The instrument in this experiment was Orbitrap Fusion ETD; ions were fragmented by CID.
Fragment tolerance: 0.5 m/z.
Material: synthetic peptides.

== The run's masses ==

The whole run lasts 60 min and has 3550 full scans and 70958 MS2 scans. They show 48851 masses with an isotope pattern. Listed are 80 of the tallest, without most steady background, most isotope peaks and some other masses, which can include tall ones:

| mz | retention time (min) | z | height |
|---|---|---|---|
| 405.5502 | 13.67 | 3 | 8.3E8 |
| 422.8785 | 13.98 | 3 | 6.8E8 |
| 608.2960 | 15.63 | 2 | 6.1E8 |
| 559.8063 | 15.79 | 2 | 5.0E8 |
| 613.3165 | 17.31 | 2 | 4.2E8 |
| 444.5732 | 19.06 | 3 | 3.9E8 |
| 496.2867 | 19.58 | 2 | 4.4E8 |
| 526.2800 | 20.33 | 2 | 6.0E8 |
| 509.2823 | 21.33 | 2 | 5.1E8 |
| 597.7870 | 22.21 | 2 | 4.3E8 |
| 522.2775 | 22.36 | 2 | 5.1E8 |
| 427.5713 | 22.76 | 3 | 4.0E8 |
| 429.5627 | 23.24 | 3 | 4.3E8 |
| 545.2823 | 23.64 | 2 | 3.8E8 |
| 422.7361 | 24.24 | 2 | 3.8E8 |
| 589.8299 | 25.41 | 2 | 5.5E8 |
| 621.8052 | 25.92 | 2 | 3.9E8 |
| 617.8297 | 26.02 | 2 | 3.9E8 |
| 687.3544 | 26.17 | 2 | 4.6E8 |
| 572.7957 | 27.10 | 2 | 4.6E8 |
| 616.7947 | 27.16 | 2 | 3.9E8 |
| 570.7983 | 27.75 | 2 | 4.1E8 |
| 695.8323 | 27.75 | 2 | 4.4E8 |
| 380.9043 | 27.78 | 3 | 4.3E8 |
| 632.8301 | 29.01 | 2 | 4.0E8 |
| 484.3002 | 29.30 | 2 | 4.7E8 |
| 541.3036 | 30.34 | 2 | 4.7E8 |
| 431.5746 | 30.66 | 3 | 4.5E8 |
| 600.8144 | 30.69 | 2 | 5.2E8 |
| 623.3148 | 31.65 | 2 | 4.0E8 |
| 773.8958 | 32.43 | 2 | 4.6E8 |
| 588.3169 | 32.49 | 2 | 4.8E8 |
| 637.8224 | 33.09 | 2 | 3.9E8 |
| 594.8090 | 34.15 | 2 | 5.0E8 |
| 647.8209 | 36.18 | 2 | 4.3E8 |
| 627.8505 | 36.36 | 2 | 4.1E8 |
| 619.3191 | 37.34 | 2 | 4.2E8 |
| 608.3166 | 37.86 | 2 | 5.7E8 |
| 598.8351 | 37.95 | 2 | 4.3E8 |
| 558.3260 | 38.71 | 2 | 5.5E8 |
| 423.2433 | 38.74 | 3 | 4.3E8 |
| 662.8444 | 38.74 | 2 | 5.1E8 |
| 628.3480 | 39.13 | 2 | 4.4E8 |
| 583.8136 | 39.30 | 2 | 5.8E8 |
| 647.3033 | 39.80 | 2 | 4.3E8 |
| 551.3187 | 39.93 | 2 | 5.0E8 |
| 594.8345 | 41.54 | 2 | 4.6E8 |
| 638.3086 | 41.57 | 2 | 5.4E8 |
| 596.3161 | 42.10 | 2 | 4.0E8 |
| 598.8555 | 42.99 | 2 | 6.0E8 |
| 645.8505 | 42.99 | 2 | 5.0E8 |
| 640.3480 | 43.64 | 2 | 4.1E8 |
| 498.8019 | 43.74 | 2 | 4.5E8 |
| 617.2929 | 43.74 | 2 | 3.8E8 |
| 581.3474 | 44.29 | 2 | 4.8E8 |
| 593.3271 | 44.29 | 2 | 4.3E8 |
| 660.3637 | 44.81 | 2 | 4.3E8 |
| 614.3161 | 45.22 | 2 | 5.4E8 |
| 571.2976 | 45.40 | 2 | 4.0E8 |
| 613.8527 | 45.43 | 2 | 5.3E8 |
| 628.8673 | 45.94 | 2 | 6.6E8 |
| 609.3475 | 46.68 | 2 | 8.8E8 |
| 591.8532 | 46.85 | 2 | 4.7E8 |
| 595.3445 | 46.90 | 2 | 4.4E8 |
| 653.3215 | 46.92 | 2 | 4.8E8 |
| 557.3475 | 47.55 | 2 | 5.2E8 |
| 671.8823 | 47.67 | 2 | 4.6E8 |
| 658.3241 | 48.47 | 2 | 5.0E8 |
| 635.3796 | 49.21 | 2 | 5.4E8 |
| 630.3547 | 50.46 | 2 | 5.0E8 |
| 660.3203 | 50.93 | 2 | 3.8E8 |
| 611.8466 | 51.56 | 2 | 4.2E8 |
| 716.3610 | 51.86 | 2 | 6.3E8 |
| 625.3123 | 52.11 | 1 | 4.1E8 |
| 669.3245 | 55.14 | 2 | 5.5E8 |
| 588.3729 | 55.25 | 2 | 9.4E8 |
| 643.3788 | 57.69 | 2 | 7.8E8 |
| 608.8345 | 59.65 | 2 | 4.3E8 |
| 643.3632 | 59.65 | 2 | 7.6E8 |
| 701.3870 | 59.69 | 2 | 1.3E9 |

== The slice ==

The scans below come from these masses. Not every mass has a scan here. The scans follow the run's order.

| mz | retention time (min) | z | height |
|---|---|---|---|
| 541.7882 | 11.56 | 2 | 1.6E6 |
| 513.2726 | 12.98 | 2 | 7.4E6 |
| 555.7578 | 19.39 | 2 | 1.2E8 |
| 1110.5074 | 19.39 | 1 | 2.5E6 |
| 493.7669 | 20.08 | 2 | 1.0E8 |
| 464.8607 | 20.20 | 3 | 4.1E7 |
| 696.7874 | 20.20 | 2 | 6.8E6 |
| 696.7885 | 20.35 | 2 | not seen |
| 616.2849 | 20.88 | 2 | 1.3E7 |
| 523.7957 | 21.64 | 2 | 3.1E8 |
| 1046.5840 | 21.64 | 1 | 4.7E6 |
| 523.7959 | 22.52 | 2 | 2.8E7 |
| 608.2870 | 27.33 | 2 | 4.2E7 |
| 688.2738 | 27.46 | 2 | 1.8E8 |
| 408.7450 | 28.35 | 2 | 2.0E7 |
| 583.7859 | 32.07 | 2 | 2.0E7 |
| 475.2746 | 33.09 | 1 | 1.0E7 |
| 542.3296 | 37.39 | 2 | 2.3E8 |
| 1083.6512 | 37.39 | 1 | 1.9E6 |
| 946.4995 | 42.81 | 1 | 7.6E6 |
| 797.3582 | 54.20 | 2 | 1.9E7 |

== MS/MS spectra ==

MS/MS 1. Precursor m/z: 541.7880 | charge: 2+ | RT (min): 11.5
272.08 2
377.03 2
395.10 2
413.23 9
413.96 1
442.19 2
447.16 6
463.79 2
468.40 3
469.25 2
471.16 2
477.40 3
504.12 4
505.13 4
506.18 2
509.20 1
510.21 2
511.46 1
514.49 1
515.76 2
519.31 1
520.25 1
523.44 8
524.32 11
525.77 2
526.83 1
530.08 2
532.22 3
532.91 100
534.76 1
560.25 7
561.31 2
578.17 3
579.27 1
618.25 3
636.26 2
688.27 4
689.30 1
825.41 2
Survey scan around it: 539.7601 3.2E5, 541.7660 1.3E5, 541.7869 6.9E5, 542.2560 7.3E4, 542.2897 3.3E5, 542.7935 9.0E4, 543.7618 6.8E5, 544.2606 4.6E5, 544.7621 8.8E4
Top candidate: EQHKLGTNR
Probability correct: 99%
Competing matches: nothing close
Annotated peaks: y7 2+ 413.23, y4 447.16, y8 2+ 477.40, b4-H2O 505.13, precursor-H2O 2+ 532.91, y5 560.25, y5 13C 561.31, b5-H2O 618.25, y6 688.27, y6 13C 689.30, y7 825.41

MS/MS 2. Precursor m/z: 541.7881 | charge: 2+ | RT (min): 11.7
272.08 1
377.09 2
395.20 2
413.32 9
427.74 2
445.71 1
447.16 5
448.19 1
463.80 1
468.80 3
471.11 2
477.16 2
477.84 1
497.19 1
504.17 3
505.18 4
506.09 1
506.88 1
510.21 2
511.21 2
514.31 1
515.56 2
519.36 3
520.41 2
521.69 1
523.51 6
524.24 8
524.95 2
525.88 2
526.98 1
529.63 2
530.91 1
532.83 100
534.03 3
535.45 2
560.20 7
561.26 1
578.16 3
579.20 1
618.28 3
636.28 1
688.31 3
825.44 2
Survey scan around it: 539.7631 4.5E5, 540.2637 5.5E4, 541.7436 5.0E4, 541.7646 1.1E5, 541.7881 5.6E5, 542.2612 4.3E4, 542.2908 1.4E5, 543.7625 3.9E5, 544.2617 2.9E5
The same precursor as scan 1 and at about the same time. Recurring here: that scan's y4, y5, y6, y7, y7 2+ and y8 2+.
Top candidate: EQHKLGTNR
Probability correct: 99%
Competing matches: nothing close
Annotated peaks: b3 395.20, y7 2+ 413.32, y4 447.16, y4 13C 448.19, y8 2+ 477.16, b4-H2O 505.18, precursor-H2O 2+ 532.83, y5 560.20, y5 13C 561.26, b5-H2O 618.28, y6 688.31, y7 825.44

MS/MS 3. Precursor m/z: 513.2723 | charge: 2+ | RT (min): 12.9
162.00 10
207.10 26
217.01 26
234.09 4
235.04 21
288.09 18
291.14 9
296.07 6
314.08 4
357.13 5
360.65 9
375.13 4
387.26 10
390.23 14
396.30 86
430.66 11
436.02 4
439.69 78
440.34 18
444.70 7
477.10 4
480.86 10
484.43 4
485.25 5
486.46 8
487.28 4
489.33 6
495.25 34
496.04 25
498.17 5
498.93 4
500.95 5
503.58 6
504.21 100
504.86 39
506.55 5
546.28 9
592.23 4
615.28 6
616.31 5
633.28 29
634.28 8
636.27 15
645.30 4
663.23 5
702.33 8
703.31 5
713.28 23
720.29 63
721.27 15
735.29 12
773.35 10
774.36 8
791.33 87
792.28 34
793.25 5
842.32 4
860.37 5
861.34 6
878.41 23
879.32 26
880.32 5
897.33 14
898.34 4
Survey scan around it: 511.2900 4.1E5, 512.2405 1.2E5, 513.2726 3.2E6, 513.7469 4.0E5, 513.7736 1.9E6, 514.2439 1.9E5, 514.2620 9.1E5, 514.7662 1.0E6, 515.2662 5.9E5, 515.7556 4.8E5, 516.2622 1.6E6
Top candidate: FSASSRVGSK
Probability correct: 99%
Competing matches: nothing close
Annotated peaks: a2 207.10, b2-H2O or y2-NH3 217.01, y2 234.09, b2 235.04, b3-H2O 288.09, y3 291.14, y7 2+ 360.65, b4-H2O 375.13, y8-H2O 2+ 387.26, y4 390.23, y8 2+ 396.30, y9-H2O 2+ 430.66, y9 2+ 439.69, precursor-H2O 2+ 504.21, y5 546.28, y6-H2O 615.28, y6 633.28, y6 13C 634.28, b6 636.27, y7-H2O 702.33, y7 720.29, y7 13C 721.27, b7 735.29, y8-H2O 773.35, y8 791.33, y9-H2O 860.37, y9 878.41, b9 879.32, b9 13C 880.32

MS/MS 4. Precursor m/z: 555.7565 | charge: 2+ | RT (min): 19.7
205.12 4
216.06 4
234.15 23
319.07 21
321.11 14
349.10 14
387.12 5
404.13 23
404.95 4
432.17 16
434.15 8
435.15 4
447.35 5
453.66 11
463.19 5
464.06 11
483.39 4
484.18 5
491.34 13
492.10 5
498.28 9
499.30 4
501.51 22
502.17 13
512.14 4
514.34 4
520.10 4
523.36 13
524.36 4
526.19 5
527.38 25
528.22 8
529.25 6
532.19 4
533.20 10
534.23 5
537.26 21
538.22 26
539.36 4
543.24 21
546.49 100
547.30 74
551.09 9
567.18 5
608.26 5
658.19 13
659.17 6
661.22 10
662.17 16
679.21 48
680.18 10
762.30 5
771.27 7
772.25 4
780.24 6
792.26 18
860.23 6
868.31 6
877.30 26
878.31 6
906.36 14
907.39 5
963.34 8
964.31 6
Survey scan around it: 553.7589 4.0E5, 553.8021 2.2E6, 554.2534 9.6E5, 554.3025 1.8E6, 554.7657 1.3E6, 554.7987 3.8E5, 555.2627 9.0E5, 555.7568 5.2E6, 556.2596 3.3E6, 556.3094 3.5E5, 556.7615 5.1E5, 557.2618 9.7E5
Top candidate: FGNLQSDDSK
Probability correct: 99%
Competing matches: nothing close
Annotated peaks: b2 205.12, y2-H2O 216.06, y2 234.15, b3 319.07, y3 349.10, a4 404.13, b4 432.17, y8 2+ 453.66, y4 464.06, a5 532.19, y5-H2O 533.20, b5-NH3 543.24, precursor-H2O 2+ 546.49, y5 551.09, y6-H2O 661.22, y6-NH3 662.17, y6 679.21, y6 13C 680.18, b7 762.30, y7 792.26, b8-NH3 860.23, b8 877.30, b8 13C 878.31, y8 906.36, y8 13C 907.39, y9 963.34, b9 964.31

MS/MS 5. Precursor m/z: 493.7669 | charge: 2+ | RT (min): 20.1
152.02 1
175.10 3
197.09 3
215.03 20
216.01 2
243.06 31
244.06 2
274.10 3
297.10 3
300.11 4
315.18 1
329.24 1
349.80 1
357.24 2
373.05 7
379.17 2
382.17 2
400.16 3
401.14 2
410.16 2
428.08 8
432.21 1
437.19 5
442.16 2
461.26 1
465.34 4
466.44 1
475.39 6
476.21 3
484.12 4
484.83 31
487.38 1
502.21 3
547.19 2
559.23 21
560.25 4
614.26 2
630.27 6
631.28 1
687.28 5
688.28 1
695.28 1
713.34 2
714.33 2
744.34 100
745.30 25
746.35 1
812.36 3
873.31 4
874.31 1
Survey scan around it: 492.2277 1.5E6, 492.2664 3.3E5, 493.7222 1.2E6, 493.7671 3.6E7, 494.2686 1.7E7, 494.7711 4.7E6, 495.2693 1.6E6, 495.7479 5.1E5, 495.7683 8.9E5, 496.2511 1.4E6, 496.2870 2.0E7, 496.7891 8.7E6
Top candidate: LEGGAGEVVR
Probability correct: 99%
Competing matches: nothing close
Annotated peaks: y1 175.10, a2 215.03, b2 243.06, y2 274.10, b3 300.11, b4 357.24, a5 400.16, b5 428.08, y9 2+ 437.19, y4-H2O 484.12, precursor-H2O 2+ 484.83, y4 502.21, y5 559.23, y5 13C 560.25, y6 630.27, y6 13C 631.28, y7 687.28, y7 13C 688.28, b8 713.34, y8 744.34, y8 13C 745.30, b9 812.36, y9 873.31, y9 13C 874.31

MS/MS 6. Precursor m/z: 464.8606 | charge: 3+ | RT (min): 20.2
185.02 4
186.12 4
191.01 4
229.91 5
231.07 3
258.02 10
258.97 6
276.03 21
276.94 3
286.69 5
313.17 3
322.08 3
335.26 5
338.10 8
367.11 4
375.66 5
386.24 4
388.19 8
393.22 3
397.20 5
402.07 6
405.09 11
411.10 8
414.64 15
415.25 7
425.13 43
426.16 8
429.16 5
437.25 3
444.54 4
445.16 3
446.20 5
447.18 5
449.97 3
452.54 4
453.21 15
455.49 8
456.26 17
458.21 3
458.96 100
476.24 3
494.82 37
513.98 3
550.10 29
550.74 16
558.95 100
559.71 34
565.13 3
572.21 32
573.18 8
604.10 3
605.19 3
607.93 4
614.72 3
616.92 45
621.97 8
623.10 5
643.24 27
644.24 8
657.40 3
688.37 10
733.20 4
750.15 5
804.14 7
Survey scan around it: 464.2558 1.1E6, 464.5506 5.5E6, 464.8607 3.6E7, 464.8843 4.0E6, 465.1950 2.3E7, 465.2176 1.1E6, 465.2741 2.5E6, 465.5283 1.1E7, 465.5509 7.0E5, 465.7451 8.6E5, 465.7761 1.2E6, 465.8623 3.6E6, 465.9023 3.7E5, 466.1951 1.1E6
Top candidate: C(cam)DEC(cam)GKAFSYR
Probability correct: 99%
Competing matches: nothing close
Annotated peaks: b2-H2O or y6 3+ 258.02, b2 276.03, y5 2+ 322.08, y2 338.10, y6 2+ 386.24, b3 405.09, y7 2+ 414.64, y3 425.13, y3 13C 426.16, precursor-H2O 3+ 458.96, y8 2+ 494.82, y9-H2O 2+ 550.10, y9 2+ 558.95, b4 565.13, y4 572.21, y4 13C 573.18, b5-H2O 604.10, y10 2+ 616.92, y5 643.24, y5 13C 644.24, b6 750.15

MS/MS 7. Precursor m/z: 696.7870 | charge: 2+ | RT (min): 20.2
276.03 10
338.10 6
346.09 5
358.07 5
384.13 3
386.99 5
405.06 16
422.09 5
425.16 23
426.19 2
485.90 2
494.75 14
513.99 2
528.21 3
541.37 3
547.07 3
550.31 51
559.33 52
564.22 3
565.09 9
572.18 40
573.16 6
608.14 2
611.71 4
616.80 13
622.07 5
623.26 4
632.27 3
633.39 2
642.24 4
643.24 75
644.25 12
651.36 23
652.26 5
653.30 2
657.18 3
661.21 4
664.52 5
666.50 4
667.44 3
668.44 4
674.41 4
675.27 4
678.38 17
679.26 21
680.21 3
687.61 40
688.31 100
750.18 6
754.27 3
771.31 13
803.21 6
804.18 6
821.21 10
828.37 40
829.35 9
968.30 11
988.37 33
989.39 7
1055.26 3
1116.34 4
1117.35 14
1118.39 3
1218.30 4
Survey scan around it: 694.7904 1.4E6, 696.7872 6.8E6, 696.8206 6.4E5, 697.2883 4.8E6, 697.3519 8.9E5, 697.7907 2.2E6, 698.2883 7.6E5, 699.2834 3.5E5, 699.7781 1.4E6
The same neutral mass as scan 6, in a different charge state and at about the same time. Shared peaks include scan 6's b6, y2, y3, y4, y5, y8 2+, y9 2+ and y10 2+.
Top candidate: C(cam)DEC(cam)GKAFSYR
Probability correct: 99%
Competing matches: nothing close
Annotated peaks: b2 276.03, y2 338.10, b3-H2O 386.99, b3 405.06, y3 425.16, y3 13C 426.19, y8 2+ 494.75, b4-H2O 547.07, y9-H2O 2+ 550.31, y9 2+ 559.33, b4 565.09, y4 572.18, y4 13C 573.16, y10 2+ 616.80, b5 622.07, y5 643.24, y5 13C 644.25, precursor-H2O 2+ 687.61, b6 750.18, y6-NH3 754.27, y6 771.31, b7-H2O 803.21, b7-NH3 804.18, b7 821.21, y7 828.37, y7 13C 829.35, b8 968.30, y8 988.37, y8 13C 989.39, b9 1055.26, y9 1117.35, y9 13C 1118.39, b10 1218.30

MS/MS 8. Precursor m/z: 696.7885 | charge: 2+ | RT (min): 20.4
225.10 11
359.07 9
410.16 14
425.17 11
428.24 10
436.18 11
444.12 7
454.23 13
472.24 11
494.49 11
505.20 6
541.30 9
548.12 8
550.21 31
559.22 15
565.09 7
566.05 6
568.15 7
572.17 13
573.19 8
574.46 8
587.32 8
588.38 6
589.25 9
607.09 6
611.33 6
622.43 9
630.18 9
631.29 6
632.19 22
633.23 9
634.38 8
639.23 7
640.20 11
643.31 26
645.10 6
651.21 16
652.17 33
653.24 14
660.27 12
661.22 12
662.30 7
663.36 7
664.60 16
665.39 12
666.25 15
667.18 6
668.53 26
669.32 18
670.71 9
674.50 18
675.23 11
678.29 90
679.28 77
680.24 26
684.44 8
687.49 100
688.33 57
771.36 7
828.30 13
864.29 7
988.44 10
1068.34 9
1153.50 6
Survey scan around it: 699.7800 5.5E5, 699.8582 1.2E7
The same neutral mass as scan 6, in a different charge state and at about the same time. The peaks in common include scan 6's b4, y3, y4, y5 and y9 2+.
Top candidate: C(cam)DEC(cam)GKAFSYR
Probability correct: 99%
Competing matches: nothing close
Annotated peaks: y3 425.17, y9-H2O 2+ 550.21, y9 2+ 559.22, b4 565.09, y4 572.17, y5 643.31, precursor-H2O 2+ 687.49, y6 771.36, y7 828.30, y8 988.44

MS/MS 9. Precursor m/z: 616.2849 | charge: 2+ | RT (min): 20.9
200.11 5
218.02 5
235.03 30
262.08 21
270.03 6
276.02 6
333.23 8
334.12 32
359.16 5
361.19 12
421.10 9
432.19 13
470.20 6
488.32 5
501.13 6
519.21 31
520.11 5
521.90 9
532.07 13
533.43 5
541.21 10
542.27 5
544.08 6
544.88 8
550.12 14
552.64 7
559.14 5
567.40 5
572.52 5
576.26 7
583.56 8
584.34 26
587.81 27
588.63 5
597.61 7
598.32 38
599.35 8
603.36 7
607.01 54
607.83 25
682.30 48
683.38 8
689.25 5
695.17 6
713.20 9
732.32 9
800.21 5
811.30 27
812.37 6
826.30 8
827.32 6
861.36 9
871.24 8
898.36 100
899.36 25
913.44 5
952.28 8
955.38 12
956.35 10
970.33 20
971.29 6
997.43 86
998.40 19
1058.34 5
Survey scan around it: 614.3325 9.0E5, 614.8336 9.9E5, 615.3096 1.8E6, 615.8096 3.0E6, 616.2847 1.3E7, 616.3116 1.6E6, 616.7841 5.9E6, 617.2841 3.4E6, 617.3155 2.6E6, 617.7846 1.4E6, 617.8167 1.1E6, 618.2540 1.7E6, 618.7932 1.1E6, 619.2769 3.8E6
Top candidate: SM(ox)VSEYSAVSR
Probability correct: 99%
Competing matches: nothing close
Annotated peaks: b2-NH3 218.02, b2 235.03, y2 262.08, b3 334.12, y3 361.19, b4 421.10, y4 432.19, y5-H2O 501.13, y5 519.21, y5 13C 520.11, b5-H2O 532.07, b5 550.12, precursor-H2O 2+ 607.01, y6 682.30, y6 13C 683.38, b6-H2O 695.17, b6 713.20, b7 800.21, y7 811.30, y7 13C 812.37, b8 871.24, y8 898.36, y8 13C 899.36, b9-H2O 952.28, b9 970.33, b9 13C 971.29, y9 997.43, y9 13C 998.40

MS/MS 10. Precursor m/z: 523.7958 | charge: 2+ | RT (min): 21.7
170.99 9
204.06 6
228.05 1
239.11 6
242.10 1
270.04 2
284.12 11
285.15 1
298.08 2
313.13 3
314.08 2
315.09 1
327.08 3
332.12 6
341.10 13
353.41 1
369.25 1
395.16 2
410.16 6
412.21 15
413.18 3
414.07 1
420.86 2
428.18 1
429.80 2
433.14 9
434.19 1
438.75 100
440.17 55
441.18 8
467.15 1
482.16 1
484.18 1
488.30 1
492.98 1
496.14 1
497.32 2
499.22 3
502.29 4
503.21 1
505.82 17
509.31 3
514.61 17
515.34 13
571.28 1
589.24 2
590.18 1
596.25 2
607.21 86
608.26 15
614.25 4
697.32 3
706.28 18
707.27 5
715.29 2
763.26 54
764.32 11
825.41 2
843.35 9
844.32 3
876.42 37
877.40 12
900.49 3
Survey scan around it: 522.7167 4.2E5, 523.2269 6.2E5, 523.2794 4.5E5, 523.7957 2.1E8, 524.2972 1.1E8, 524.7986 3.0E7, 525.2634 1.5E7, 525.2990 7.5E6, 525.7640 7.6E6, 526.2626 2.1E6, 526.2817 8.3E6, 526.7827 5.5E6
Top candidate: AVLGVSSTQGK
Probability correct: 99%
Competing matches: nothing close
Annotated peaks: b2 170.99, y2 204.06, b3 284.12, a4 313.13, y3 332.12, b4 341.10, a5 412.21, y4 433.14, y4 13C 434.19, y9 2+ 438.75, b5 440.17, b5 13C 441.18, a6 499.22, y5-H2O 502.29, b6-H2O 509.31, precursor-H2O 2+ 514.61, b7-H2O 596.25, y6 607.21, y6 13C 608.26, b7 614.25, b8-H2O 697.32, y7 706.28, y7 13C 707.27, y8 763.26, y8 13C 764.32, b9-H2O 825.41, b9 843.35, b9 13C 844.32, y9 876.42, y9 13C 877.40, b10 900.49

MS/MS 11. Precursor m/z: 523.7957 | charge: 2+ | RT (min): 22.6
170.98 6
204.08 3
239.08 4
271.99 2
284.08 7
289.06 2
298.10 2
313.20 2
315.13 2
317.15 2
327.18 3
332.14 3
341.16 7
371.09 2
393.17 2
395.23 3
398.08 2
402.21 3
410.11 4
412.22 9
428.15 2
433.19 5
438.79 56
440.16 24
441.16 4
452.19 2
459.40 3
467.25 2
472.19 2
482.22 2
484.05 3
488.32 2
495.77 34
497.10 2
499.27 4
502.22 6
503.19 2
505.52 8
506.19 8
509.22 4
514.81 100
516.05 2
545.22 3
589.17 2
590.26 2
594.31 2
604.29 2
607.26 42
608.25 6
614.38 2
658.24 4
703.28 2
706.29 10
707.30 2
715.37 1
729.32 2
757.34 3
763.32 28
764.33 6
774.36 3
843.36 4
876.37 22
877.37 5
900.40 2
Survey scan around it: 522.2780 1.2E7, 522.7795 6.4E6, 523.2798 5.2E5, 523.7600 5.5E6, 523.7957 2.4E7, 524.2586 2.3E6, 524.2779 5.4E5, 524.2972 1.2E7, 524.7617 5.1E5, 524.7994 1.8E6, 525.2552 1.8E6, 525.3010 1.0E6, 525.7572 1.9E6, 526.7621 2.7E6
The same precursor as scan 10. Recurring here: that scan's y2, y3, y4, y6, y7, y8, y9 and y9 2+.
Top candidate: AVLGVSSTQGK
Probability correct: 99%
Competing matches: nothing close
Annotated peaks: b2 170.98, y2 204.08, b3 284.08, y3-NH3 315.13, y3 332.14, b4 341.16, a5 412.22, y4 433.19, y9 2+ 438.79, b5 440.16, b5 13C 441.16, a6 499.27, y5-H2O 502.22, b6-H2O 509.22, precursor-H2O 2+ 514.81, y6-H2O 589.17, y6 607.26, y6 13C 608.25, b7 614.38, y7 706.29, y7 13C 707.30, y8 763.32, y8 13C 764.33, b9 843.36, y9 876.37, y9 13C 877.37, b10 900.40

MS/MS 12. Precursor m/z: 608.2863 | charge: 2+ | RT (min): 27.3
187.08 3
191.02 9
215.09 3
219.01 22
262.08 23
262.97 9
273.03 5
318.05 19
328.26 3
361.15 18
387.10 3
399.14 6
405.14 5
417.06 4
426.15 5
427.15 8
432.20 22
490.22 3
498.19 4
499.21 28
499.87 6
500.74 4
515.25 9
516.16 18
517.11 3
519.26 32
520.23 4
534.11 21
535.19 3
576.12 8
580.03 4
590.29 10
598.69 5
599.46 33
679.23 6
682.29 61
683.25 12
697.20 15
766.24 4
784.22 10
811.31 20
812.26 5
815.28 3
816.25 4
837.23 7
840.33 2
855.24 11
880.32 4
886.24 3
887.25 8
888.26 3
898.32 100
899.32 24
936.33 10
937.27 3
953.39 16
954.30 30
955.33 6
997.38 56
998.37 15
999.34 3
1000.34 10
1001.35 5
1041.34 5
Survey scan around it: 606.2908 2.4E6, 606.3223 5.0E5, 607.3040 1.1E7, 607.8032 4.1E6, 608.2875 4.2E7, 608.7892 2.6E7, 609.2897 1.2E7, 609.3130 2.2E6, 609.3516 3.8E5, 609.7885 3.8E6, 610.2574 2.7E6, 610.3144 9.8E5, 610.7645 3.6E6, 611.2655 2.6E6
Against scan 9, the neutral mass is about 16.00 Da lighter. The peaks in common include scan 9's y2, y3, y4, y5, y6, y7, y8 and y9. Shifted by that mass: scan 9's b2 to 219.01, b3 to 318.05, b4 to 405.14, b5 to 534.11, b6 to 697.20.
Top candidate: SMVSEYSAVSR
Probability correct: 99%
Competing matches: nothing close
Annotated peaks: a2 191.02, b2 219.01, y2 262.08, b3 318.05, y3 361.15, b4-H2O 387.10, b4 405.14, y4 432.20, y9 2+ 499.21, b5-H2O 516.16, b5-H2O 13C 517.11, y5 519.26, y5 13C 520.23, b5 534.11, b5 13C 535.19, precursor-H2O 2+ 599.46, b6-H2O 679.23, y6 682.29, y6 13C 683.25, b6 697.20, b7-H2O 766.24, b7 784.22, y7 811.31, y7 13C 812.26, b8-H2O 837.23, b8 855.24, y8-H2O 880.32, y8 898.32, y8 13C 899.32, b9-H2O 936.33, b9-H2O 13C 937.27, b9 954.30, b9 13C 955.33, y9 997.38, y9 13C 998.37, b10 1041.34

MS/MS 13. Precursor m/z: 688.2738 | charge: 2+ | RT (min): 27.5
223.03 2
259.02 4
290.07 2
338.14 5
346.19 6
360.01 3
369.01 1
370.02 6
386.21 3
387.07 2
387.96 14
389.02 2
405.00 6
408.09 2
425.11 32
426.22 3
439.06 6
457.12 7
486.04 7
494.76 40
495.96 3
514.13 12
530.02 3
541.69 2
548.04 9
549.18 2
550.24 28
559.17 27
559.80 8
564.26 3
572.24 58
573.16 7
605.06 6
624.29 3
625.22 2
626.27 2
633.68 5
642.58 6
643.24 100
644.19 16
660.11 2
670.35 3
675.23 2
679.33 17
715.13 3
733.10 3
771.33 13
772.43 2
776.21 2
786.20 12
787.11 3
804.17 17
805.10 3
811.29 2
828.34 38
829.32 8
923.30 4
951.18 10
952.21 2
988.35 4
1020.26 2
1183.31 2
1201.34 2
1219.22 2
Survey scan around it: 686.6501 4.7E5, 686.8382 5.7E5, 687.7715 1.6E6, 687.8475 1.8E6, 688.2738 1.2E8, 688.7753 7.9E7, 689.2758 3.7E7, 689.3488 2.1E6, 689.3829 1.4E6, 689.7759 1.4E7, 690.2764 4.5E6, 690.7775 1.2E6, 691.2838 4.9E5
Compared with scan 7, the neutral mass is about 17.03 Da lighter. Recurring here: that scan's y3, y4, y5, y6, y7, y8, y8 2+ and y9 2+. Moved by the same mass: scan 7's b2 to 259.02, b3 to 387.96, b4 to 548.04, b5 to 605.06, b6 to 733.10.
Top candidate: C(pyrocam)DEC(cam)GKAFSYR
Probability correct: 75%
Competing matches: nothing close
Annotated peaks: b2 259.02, y2 338.14, a3 360.01, b3-H2O 370.02, y6 2+ 386.21, b3 387.96, b3 13C 389.02, y3-NH3 408.09, y3 425.11, y3 13C 426.22, y8 2+ 494.76, b4-H2O 530.02, b4 548.04, b4 13C 549.18, y9-H2O 2+ 550.24, y9 2+ 559.17, y4 572.24, y4 13C 573.16, b5 605.06, y5 643.24, y5 13C 644.19, precursor-H2O 2+ 679.33, b6-H2O 715.13, b6 733.10, y6 771.33, y6 13C 772.43, a7 776.21, b7-H2O 786.20, b7 804.17, b7 13C 805.10, y7-NH3 811.29, y7 828.34, y7 13C 829.32, a8 923.30, b8 951.18, b8 13C 952.21, y8 988.35, b9-H2O 1020.26, b10-H2O 1183.31, b10 1201.34

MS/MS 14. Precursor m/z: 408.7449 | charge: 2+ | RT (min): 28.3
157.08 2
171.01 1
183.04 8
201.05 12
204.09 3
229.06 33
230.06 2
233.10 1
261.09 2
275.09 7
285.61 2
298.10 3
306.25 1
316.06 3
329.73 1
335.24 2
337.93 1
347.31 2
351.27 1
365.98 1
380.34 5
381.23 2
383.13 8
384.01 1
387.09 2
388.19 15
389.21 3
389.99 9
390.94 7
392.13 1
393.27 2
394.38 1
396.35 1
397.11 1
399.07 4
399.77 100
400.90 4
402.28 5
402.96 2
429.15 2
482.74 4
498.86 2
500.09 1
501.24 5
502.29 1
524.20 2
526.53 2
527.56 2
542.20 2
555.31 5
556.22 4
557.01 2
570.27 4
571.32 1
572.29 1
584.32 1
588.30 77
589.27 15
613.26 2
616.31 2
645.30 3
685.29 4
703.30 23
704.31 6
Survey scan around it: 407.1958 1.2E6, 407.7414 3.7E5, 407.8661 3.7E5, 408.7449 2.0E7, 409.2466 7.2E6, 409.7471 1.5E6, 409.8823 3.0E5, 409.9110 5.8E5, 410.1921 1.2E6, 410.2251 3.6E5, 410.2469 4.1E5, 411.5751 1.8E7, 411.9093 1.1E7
Top candidate: IDSILAGK
Probability correct: 99%
Competing matches: nothing close
Annotated peaks: a2 201.05, y2 204.09, b2 229.06, y3 275.09, b3-H2O 298.10, b3 316.06, y4 388.19, y4 13C 389.21, precursor-H2O 2+ 399.77, b4 429.15, y5 501.24, y5 13C 502.29, b5-H2O 524.20, b5 542.20, y6-H2O 570.27, y6 588.30, y6 13C 589.27, y7-H2O 685.29, y7 703.30, y7 13C 704.31

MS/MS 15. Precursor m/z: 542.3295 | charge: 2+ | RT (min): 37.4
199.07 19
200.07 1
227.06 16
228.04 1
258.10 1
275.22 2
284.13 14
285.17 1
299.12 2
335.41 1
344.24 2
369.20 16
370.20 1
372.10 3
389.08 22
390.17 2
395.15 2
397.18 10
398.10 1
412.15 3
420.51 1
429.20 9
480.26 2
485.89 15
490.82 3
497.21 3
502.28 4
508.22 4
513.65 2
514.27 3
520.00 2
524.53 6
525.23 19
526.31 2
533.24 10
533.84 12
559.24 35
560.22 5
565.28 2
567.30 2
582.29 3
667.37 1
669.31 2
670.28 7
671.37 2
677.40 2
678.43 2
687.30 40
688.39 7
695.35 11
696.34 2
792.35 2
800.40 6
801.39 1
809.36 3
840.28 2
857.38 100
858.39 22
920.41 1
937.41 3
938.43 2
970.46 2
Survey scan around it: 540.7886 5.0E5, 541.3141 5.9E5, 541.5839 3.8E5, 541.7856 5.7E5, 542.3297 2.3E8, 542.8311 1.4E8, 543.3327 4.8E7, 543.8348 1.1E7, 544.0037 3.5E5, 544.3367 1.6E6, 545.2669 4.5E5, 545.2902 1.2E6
Top candidate: LLGLQGLNQK
Probability correct: 99%
Competing matches: nothing close
Annotated peaks: a2 199.07, b2 227.06, b3 284.13, y6 2+ 344.24, a4 369.20, y3-NH3 372.10, y3 389.08, y3 13C 390.17, b4 397.18, b4 13C 398.10, y8 2+ 429.20, y9 2+ 485.89, a5 497.21, y4 502.28, b5-NH3 508.22, b5 525.23, b5 13C 526.31, precursor-H2O 2+ 533.24, y5 559.24, y5 13C 560.22, b6-NH3 565.28, b6 582.29, y6-NH3 670.28, y6-NH3 13C 671.37, y6 687.30, y6 13C 688.39, b7 695.35, b7 13C 696.34, y7 800.40, y7 13C 801.39, b8 809.36, y8-NH3 840.28, y8 857.38, y8 13C 858.39, b9 937.41, b9 13C 938.43

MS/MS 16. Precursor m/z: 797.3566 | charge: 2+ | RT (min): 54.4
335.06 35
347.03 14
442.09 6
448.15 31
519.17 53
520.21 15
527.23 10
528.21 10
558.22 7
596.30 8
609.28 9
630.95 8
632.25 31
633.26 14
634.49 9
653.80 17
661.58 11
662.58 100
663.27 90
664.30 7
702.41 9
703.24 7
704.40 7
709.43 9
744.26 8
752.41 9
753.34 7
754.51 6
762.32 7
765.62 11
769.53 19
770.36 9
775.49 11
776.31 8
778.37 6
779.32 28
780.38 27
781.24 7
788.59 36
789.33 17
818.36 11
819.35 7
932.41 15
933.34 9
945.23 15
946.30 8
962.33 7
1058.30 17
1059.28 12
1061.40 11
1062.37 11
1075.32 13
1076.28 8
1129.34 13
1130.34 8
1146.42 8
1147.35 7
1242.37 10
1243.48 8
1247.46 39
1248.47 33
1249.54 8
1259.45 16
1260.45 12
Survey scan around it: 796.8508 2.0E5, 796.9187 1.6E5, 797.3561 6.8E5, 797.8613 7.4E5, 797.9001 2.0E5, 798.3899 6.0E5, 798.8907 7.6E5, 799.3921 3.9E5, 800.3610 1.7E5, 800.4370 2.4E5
Top candidate: WC(cam)WENWLAIC(cam)R
Probability correct: 99%
Competing matches: nothing close
Annotated peaks: y2 335.06, b2 347.03, y3 448.15, y4 519.17, y4 13C 520.21, y5 632.25, y5 13C 633.26, precursor-H2O 2+ 788.59, y6 818.36, y6 13C 819.35, y7 932.41, y7 13C 933.34, b6-NH3 945.23, b6-NH3 13C 946.30, b6 962.33, b7-NH3 1058.30, b7-NH3 13C 1059.28, y8 1061.40, b7 1075.32, b7 13C 1076.28, b8-NH3 1129.34, b8-NH3 13C 1130.34, b8 1146.42, b9-NH3 1242.37, b9-NH3 13C 1243.48, y9 1247.46, y9 13C 1248.47, b9 1259.45, b9 13C 1260.45

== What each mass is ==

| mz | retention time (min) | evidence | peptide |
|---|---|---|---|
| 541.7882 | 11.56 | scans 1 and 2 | EQHKLGTNR |
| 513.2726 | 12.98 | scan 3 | FSASSRVGSK |
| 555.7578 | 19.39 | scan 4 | FGNLQSDDSK |
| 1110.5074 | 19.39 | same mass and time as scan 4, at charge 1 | FGNLQSDDSK |
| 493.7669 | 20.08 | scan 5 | LEGGAGEVVR |
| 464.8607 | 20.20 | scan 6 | C(cam)DEC(cam)GKAFSYR |
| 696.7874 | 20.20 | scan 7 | C(cam)DEC(cam)GKAFSYR |
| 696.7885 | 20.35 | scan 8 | C(cam)DEC(cam)GKAFSYR |
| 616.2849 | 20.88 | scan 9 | SM(ox)VSEYSAVSR |
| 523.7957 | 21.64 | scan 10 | AVLGVSSTQGK |
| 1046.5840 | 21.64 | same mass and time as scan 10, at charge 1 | AVLGVSSTQGK |
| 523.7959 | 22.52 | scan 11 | AVLGVSSTQGK |
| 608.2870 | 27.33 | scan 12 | SMVSEYSAVSR |
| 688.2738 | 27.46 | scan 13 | C(pyrocam)DEC(cam)GKAFSYR (uncertain) |
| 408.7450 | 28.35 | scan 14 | IDSILAGK |
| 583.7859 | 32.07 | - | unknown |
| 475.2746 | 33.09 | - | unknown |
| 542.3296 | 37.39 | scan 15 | LLGLQGLNQK |
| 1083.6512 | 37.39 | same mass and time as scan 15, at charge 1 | LLGLQGLNQK |
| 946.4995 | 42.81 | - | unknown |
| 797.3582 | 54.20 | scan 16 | WC(cam)WENWLAIC(cam)R |